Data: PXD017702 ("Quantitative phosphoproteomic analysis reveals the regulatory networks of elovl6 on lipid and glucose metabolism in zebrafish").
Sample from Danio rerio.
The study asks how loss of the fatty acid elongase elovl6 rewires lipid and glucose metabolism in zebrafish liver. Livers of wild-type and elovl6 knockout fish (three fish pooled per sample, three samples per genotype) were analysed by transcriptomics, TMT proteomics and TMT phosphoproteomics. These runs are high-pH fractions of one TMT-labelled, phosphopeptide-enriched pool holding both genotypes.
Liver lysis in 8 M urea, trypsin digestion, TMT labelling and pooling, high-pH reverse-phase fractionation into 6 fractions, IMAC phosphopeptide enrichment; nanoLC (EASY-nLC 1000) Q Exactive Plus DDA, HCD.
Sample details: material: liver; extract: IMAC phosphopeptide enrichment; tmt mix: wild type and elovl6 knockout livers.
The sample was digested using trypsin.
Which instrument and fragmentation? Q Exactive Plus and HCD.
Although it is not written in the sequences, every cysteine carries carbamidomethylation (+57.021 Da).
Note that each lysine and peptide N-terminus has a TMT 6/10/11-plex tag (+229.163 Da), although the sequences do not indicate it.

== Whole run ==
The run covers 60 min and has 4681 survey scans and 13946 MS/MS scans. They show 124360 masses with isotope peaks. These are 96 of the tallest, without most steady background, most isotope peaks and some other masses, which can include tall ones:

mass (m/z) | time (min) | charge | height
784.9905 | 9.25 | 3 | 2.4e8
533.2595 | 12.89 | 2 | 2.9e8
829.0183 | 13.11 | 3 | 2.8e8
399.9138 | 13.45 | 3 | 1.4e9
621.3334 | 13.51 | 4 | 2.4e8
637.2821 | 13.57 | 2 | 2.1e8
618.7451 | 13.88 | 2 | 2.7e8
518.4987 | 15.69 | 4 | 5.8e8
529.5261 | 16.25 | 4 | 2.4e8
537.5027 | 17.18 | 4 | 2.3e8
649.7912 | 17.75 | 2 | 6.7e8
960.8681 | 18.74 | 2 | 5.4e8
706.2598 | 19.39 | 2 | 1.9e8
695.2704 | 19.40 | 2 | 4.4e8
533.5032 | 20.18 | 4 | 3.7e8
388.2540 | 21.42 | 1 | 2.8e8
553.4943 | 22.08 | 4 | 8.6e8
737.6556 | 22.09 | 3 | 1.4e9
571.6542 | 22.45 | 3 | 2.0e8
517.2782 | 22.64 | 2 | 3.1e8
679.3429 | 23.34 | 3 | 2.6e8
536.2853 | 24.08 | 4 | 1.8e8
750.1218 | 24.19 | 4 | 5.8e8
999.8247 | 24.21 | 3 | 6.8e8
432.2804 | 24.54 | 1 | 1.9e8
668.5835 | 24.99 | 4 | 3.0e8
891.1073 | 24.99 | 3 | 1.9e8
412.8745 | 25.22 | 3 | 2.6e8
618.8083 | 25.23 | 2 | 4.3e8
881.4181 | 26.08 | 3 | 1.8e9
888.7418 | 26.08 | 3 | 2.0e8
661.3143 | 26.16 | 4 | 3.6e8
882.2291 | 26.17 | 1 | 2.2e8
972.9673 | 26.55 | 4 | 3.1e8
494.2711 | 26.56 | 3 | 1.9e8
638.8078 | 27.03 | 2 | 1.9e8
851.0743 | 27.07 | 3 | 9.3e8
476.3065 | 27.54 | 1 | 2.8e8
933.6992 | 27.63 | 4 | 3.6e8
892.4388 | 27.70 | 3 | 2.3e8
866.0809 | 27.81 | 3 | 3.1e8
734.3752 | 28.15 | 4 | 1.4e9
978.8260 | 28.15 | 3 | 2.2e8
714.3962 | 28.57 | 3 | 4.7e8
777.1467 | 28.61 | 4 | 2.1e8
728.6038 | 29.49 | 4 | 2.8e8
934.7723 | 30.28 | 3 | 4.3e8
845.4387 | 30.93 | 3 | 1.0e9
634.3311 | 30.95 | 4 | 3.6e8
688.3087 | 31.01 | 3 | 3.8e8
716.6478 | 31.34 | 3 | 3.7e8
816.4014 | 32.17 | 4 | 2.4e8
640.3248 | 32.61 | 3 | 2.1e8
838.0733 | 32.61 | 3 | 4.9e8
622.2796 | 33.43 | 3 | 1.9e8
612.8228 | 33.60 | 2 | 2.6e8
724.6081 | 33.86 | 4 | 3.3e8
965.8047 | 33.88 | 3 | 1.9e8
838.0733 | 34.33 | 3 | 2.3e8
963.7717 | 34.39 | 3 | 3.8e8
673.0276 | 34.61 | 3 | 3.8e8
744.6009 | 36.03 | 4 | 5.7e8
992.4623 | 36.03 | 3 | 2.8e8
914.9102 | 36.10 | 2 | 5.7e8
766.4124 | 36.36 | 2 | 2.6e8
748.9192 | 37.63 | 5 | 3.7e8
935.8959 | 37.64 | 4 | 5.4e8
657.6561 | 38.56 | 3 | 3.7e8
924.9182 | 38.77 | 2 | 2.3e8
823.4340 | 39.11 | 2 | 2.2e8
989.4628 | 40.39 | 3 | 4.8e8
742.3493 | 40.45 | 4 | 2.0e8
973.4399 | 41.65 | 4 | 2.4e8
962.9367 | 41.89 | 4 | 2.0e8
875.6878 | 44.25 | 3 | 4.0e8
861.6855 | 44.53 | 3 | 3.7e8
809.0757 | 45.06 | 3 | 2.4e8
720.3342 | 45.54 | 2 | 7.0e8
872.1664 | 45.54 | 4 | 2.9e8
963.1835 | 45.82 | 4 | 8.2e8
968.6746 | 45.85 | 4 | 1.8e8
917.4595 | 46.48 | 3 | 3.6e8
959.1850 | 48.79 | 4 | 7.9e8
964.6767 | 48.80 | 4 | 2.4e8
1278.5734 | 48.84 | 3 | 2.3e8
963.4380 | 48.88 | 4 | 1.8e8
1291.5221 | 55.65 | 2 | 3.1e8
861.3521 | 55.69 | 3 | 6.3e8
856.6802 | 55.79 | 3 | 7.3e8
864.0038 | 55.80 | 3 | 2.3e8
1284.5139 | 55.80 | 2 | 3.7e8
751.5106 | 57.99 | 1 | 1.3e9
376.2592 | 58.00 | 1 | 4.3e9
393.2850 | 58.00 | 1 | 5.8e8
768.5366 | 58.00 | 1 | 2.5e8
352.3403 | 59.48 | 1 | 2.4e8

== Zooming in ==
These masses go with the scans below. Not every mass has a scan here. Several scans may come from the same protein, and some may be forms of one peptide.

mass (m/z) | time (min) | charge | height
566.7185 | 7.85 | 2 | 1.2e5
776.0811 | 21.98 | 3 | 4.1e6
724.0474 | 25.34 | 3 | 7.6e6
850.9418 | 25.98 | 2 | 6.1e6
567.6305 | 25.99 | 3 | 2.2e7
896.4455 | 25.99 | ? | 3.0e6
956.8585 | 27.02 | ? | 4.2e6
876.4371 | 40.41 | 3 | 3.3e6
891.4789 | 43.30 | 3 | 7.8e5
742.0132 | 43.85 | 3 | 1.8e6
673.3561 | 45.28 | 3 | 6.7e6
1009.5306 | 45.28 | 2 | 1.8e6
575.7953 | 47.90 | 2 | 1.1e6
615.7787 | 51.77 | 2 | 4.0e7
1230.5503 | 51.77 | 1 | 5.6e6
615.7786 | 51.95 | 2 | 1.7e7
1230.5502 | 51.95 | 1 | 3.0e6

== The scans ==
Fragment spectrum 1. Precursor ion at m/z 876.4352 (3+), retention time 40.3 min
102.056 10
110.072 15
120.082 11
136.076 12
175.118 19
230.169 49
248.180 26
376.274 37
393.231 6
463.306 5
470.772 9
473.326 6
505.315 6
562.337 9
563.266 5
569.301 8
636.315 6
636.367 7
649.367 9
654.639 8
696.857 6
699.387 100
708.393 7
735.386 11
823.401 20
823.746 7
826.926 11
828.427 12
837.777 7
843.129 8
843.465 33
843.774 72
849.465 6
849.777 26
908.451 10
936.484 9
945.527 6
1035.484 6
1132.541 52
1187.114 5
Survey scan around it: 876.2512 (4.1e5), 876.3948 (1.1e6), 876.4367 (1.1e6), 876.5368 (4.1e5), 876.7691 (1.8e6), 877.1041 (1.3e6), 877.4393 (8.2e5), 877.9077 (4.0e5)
Best candidate: YENVPLIGRGS[Phospho]PPPSYSPTMR
Probability: 90%
From: Protein tweety homolog (ttyh2, A0A8M3AYN1)
Marked peaks: 102.056 [immonium E] | 136.076 [immonium Y] | 175.118 [y_1] | 230.169 [intact tag] | 393.231 [b_1] | 636.315 [b_3] | 636.367 [b_9^2+] | 699.387 [b_11-H3PO4^2+] | 735.386 [b_4] | 843.774 [parent-H3PO4^3+] | 945.527 [b_6] | 1035.484 [y_9] | 1132.541 [y_10]

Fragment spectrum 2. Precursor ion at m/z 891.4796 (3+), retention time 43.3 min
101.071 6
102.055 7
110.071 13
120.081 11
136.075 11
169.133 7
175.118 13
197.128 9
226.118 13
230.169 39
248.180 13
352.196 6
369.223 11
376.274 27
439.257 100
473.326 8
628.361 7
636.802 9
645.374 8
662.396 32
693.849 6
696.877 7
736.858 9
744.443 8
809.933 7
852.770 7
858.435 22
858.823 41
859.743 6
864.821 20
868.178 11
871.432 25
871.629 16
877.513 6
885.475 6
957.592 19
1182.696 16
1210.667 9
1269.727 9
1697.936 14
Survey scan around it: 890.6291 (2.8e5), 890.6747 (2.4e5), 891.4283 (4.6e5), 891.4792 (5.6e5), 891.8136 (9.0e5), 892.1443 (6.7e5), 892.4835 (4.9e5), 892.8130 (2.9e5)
Best candidate: VERPPS[Phospho]PMSISPQPVVPPVPPR
Probability: 90%
From: E3 ubiquitin-protein ligase CBL (cbl, Q5U376)
Marked peaks: 101.071 [immonium Q] | 102.055 [immonium E] | 169.133 [internal PV-CO] | 175.118 [y_1] | 197.128 [internal PV] | 226.118 [internal PQ] | 230.169 [intact tag] | 352.196 [y_3-NH3] | 369.223 [y_3] | 439.257 [b_6-H3PO4^2+] | 636.802 [b_9-H2O^2+] | 645.374 [y_6-NH3] | 662.396 [y_6] | 696.877 [b_11-H3PO4^2+] | 736.858 [b_11-H2O^2+] | 744.443 [y_7-NH3] | 858.823 [parent-H3PO4^3+] | 877.513 [b_6-H3PO4] | 885.475 [parent-H2O^3+] | 957.592 [y_9] | 1182.696 [y_11] | 1269.727 [y_12] | 1697.936 [y_16]

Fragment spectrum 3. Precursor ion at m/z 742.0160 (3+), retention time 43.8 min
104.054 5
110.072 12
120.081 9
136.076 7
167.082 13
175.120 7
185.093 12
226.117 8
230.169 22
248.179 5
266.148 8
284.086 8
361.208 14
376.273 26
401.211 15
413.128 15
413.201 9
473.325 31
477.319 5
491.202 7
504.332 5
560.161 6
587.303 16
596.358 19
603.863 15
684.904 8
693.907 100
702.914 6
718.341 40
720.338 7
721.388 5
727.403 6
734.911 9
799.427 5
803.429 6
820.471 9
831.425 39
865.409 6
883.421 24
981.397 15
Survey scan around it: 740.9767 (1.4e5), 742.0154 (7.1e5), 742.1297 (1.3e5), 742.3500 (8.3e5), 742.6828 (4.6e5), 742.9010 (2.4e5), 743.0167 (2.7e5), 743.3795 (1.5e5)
Best candidate: MPEMLPSVEPQTSS[Phospho]PER
Probability: 65%
Close rivals: MPEMLPSVEPQTS[Phospho]SPER 15%; MPEMLPSVEPQT[Phospho]SSPER 10%
From: non-specific serine/threonine protein kinase (hipk3a, A0A8M9PMR8)
Marked peaks, taking the likeliest candidate: 104.054 [immonium M] | 175.120 [y_1] | 230.169 [intact tag] | 361.208 [b_1] | 401.211 [y_3] | 413.201 [internal PSVE] | 491.202 [y_8^2+] | 587.303 [b_3] | 718.341 [b_4] | 803.429 [a_5] | 831.425 [b_5] | 883.421 [y_8-H3PO4] | 981.397 [y_8]

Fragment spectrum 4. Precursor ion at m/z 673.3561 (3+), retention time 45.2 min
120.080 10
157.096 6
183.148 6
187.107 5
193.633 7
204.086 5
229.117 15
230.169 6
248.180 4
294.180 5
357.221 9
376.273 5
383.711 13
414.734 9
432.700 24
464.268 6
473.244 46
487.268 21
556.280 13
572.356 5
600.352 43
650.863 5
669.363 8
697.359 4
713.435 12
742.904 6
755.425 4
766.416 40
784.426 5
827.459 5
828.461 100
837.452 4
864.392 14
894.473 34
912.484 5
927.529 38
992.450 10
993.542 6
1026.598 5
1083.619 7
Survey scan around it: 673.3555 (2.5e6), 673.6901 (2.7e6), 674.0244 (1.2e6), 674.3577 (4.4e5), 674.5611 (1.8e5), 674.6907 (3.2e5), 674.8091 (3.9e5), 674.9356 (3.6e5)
Best candidate: EQIIDVVGAPLT[Phospho]PNSR
Probability: 98%
From: DNA methyltransferase 1-associated protein 1 (dmap1, Q7ZUN3)
Marked peaks: 157.096 [internal VG] | 229.117 [internal ID] | 230.169 [intact tag] | 383.711 [y_7-H3PO4^2+] | 432.700 [y_7^2+] | 473.244 [y_4] | 487.268 [b_2] | 556.280 [y_5-H3PO4] | 572.356 [a_3] | 600.352 [b_3] | 669.363 [y_6-H3PO4] | 713.435 [b_4] | 766.416 [y_7-H3PO4] | 828.461 [b_5] | 837.452 [y_8-H3PO4] | 864.392 [y_7] | 894.473 [y_9-H3PO4] | 927.529 [b_6] | 992.450 [y_9] | 993.542 [y_10-H3PO4] | 1026.598 [b_7] | 1083.619 [b_8]

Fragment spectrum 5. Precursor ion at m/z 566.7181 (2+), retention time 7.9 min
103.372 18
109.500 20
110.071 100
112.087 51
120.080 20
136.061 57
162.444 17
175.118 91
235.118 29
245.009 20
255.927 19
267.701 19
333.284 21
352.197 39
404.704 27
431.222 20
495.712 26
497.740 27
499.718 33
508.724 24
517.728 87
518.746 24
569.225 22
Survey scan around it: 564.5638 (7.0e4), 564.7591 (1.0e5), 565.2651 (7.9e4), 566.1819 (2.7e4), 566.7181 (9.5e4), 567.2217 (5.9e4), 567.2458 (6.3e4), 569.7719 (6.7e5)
Best candidate: not identified

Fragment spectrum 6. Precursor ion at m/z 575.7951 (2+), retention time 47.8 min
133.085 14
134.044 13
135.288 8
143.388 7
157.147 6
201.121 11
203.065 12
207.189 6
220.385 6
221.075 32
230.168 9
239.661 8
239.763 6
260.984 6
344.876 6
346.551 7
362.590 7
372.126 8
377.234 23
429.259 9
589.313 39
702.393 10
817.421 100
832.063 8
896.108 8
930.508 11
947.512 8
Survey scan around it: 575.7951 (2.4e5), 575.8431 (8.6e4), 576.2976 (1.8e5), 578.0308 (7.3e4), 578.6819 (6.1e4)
Best candidate: FPDLDLSD
Probability: 95%
From: RNA helicase (dhx58, F1QUY3)
Marked peaks: 134.044 [y_1] | 201.121 [internal LS] | 203.065 [y_2-H2O] | 221.075 [y_2] | 230.168 [intact tag] | 377.234 [b_1] | 589.313 [b_3] | 702.393 [b_4] | 817.421 [b_5] | 930.508 [b_6]

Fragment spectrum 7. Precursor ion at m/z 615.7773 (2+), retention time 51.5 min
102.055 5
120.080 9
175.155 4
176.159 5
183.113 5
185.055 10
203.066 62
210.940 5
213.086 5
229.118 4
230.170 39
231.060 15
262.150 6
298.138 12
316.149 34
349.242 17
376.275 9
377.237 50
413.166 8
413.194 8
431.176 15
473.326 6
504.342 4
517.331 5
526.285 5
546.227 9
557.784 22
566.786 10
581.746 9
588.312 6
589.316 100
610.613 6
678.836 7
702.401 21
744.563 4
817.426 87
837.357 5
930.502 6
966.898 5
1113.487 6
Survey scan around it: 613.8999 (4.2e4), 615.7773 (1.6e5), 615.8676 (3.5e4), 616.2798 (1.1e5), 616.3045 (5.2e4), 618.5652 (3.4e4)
Against scan 6, the neutral mass is about 79.96 Da heavier. Recurring here: that scan's b_1, b_3, b_4, b_5 and b_6.
Best candidate: FPDLDLS[Phospho]D
Probability: 95%
From: RNA helicase (dhx58, F1QUY3)
Marked peaks: 120.080 [immonium F] | 203.066 [y_2-H3PO4] | 213.086 [internal PD] | 229.118 [internal DL] | 230.170 [intact tag] | 316.149 [y_3-H3PO4] | 349.242 [a_1] | 377.237 [b_1] | 431.176 [y_4-H3PO4] | 566.786 [parent-H3PO4^2+] | 589.316 [b_3] | 702.401 [b_4] | 817.426 [b_5] | 930.502 [b_6]

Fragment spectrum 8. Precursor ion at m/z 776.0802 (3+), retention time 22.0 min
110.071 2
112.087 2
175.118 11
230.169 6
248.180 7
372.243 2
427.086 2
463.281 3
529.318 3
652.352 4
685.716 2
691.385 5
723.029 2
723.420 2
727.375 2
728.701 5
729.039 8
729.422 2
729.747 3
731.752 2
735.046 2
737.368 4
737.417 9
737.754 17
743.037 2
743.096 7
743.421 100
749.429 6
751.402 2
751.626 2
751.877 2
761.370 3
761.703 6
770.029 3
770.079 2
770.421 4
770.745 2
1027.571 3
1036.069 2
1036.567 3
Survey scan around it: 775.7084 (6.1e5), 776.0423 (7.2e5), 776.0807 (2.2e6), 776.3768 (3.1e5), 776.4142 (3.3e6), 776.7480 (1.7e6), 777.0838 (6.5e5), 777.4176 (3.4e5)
Best candidate: SKS[Phospho]QSSGSNPISVPTRR
Probability: 40%
Close rivals: S[Phospho]KSQSSGSNPISVPTRR 30%; SKSQS[Phospho]SGSNPISVPTRR 5%; SKSQSS[Phospho]GSNPISVPTRR 5%
From: Insulin receptor substrate 2a isoform X1 (irs2a, A0AC58H7K0)
Marked peaks, taking the likeliest candidate: 112.087 [immonium R-NH3] | 175.118 [y_1] | 230.169 [intact tag] | 372.243 [b_3-H3PO4^2+] | 463.281 [y_8^2+] | 529.318 [y_4] | 652.352 [b_9-H3PO4^2+] | 743.421 [parent-H3PO4^3+] | 770.079 [parent-H2O^3+] | 1027.571 [b_16-H3PO4^2+]

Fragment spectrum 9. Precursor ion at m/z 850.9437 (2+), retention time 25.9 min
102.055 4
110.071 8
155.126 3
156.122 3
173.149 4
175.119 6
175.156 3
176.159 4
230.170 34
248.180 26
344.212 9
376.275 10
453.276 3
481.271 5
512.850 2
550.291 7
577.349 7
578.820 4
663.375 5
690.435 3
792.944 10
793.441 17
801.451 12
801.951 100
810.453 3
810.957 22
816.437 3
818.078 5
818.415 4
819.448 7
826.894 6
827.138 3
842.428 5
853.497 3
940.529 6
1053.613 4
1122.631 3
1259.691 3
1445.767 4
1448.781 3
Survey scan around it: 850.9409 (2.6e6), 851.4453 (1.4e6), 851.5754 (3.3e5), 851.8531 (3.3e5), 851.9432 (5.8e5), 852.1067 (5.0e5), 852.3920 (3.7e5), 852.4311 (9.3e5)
Best candidate: NHS[Phospho]ISYISNK
Probability: 99%
From: WD repeat-containing protein 20 (wdr20b, A0A8M1RFQ1)
Marked peaks: 110.071 [immonium H] | 230.170 [intact tag] | 344.212 [b_1] | 376.275 [y_1] | 453.276 [a_2] | 481.271 [b_2] | 550.291 [b_3-H3PO4] | 577.349 [y_3] | 663.375 [b_4-H3PO4] | 690.435 [y_4] | 801.951 [parent-H3PO4^2+] | 842.428 [parent-NH3^2+] | 853.497 [y_5] | 940.529 [y_6] | 1053.613 [y_7] | 1122.631 [y_8-H3PO4] | 1259.691 [y_9-H3PO4]

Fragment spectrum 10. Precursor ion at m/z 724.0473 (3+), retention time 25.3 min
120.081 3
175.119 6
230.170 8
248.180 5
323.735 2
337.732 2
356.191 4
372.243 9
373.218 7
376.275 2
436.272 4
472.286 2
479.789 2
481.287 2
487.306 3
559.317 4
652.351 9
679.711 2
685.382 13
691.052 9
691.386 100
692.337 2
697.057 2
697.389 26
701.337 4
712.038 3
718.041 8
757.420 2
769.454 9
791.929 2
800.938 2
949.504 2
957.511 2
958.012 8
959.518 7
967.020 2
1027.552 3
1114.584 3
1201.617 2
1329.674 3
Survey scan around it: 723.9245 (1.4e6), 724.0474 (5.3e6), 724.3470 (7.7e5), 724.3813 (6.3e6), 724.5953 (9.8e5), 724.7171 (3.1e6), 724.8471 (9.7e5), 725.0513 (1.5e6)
Best candidate: SKS[Phospho]QSSGSNPISVPTR
Probability: 85%
Close rivals: S[Phospho]KSQSSGSNPISVPTR 10%
From: Insulin receptor substrate 2a isoform X1 (irs2a, A0AC58H7K0)
Marked peaks, taking the likeliest candidate: 175.119 [y_1] | 230.170 [intact tag] | 337.732 [b_2^2+] | 356.191 [y_3-NH3] | 372.243 [b_3-H3PO4^2+] | 373.218 [y_3] | 436.272 [b_4-H3PO4^2+] | 472.286 [y_4] | 479.789 [b_5-H3PO4^2+] | 559.317 [y_5] | 652.351 [b_9-H3PO4^2+] | 691.386 [parent-H3PO4^3+] | 692.337 [b_9-H2O^2+] | 701.337 [b_9^2+] | 718.041 [parent-H2O^3+] | 757.420 [b_11-H3PO4^2+] | 769.454 [y_7] | 800.938 [b_12-H3PO4^2+] | 1027.552 [y_10] | 1114.584 [y_11] | 1201.617 [y_12] | 1329.674 [y_13]

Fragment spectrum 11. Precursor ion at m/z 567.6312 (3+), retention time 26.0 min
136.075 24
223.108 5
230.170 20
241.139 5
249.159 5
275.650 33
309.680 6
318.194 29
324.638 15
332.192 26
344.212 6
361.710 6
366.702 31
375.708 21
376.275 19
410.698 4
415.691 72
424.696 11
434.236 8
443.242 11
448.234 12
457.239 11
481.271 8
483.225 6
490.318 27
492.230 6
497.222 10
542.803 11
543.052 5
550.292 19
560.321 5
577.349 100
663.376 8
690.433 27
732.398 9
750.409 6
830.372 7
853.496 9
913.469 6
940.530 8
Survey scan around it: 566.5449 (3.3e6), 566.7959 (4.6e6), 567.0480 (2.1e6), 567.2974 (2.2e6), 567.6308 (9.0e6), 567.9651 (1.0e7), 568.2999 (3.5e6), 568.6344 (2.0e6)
The same neutral mass as scan 9, at another charge and at about the same time. Shared peaks include that scan's b_1, b_2, y_1, y_3, y_4, y_5 and y_6.
Best candidate: NHS[Phospho]ISYISNK
Probability: 99%
From: WD repeat-containing protein 20 (wdr20b, A0A8M1RFQ1)
Marked peaks: 136.075 [immonium Y] | 230.170 [intact tag] | 241.139 [b_2^2+] | 275.650 [b_3-H3PO4^2+] | 324.638 [b_3^2+] | 332.192 [b_4-H3PO4^2+] | 344.212 [b_1] | 375.708 [b_5-H3PO4^2+] | 376.275 [y_1] | 415.691 [b_5-H2O^2+] | 424.696 [b_5^2+] | 457.239 [b_6-H3PO4^2+] | 481.271 [b_2] | 490.318 [y_2] | 497.222 [b_6-H2O^2+] | 550.292 [b_3-H3PO4] | 560.321 [y_3-NH3] | 577.349 [y_3] | 663.376 [b_4-H3PO4] | 690.433 [y_4] | 750.409 [b_5-H3PO4] | 830.372 [b_5-H2O] | 853.496 [y_5] | 913.469 [b_6-H3PO4] | 940.530 [y_6]

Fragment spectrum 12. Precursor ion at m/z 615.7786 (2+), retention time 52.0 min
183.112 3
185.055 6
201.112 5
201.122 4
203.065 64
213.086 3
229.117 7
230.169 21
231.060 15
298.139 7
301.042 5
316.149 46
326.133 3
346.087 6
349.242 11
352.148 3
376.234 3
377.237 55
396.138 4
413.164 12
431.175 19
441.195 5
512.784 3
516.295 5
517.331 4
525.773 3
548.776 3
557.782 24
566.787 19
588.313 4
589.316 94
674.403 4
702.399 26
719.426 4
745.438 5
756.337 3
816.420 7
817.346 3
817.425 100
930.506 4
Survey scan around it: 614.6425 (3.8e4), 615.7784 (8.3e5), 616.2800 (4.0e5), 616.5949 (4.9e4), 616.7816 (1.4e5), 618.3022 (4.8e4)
Same precursor as scan 7. Shared peaks include that scan's b_1, b_3, b_4, b_5 and b_6.
Best candidate: FPDLDLS[Phospho]D
Probability: 99%
From: RNA helicase (dhx58, F1QUY3)
Marked peaks: 201.122 [internal DL-CO] | 203.065 [y_2-H3PO4] | 213.086 [internal PD] | 229.117 [internal DL] | 230.169 [intact tag] | 301.042 [y_2] | 316.149 [y_3-H3PO4] | 349.242 [a_1] | 377.237 [b_1] | 431.175 [y_4-H3PO4] | 441.195 [internal PDLD] | 566.787 [parent-H3PO4^2+] | 589.316 [b_3] | 674.403 [a_4] | 702.399 [b_4] | 756.337 [y_7-H3PO4] | 817.425 [b_5] | 930.506 [b_6]

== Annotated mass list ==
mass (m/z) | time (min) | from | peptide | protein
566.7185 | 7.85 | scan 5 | unknown | -
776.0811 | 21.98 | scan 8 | SKS[Phospho]QSSGSNPISVPTRR (site uncertain) | irs2a
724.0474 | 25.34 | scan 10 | SKS[Phospho]QSSGSNPISVPTR (site uncertain) | irs2a
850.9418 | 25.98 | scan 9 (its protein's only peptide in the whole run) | NHS[Phospho]ISYISNK | wdr20b (rests on one peptide)
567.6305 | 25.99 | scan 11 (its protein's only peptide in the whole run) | NHS[Phospho]ISYISNK | wdr20b (rests on one peptide)
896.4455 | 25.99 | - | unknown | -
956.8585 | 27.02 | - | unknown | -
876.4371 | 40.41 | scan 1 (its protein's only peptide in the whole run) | YENVPLIGRGS[Phospho]PPPSYSPTMR | ttyh2 (rests on one peptide)
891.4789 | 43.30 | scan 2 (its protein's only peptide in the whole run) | VERPPS[Phospho]PMSISPQPVVPPVPPR | cbl (rests on one peptide)
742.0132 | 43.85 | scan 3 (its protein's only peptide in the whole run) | MPEMLPSVEPQTSS[Phospho]PER (site uncertain) | hipk3a (rests on one peptide)
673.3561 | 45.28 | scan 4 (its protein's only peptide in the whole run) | EQIIDVVGAPLT[Phospho]PNSR | dmap1 (rests on one peptide)
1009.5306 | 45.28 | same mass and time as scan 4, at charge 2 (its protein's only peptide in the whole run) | EQIIDVVGAPLT[Phospho]PNSR | dmap1 (rests on one peptide)
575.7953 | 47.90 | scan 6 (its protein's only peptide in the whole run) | FPDLDLSD | dhx58 (rests on one peptide)
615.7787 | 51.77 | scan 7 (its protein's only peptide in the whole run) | FPDLDLS[Phospho]D | dhx58 (rests on one peptide)
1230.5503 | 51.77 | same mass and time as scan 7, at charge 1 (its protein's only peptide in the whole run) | FPDLDLS[Phospho]D | dhx58 (rests on one peptide)
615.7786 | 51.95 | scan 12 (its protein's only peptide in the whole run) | FPDLDLS[Phospho]D | dhx58 (rests on one peptide)
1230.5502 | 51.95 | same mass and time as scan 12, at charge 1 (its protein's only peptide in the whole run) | FPDLDLS[Phospho]D | dhx58 (rests on one peptide)

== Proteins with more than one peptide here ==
- Scans 8 and 10: 2 peptides of Insulin receptor substrate 2a isoform X1 (irs2a, A0AC58H7K0). These scans cover residues 267-283 of its 1075 residues.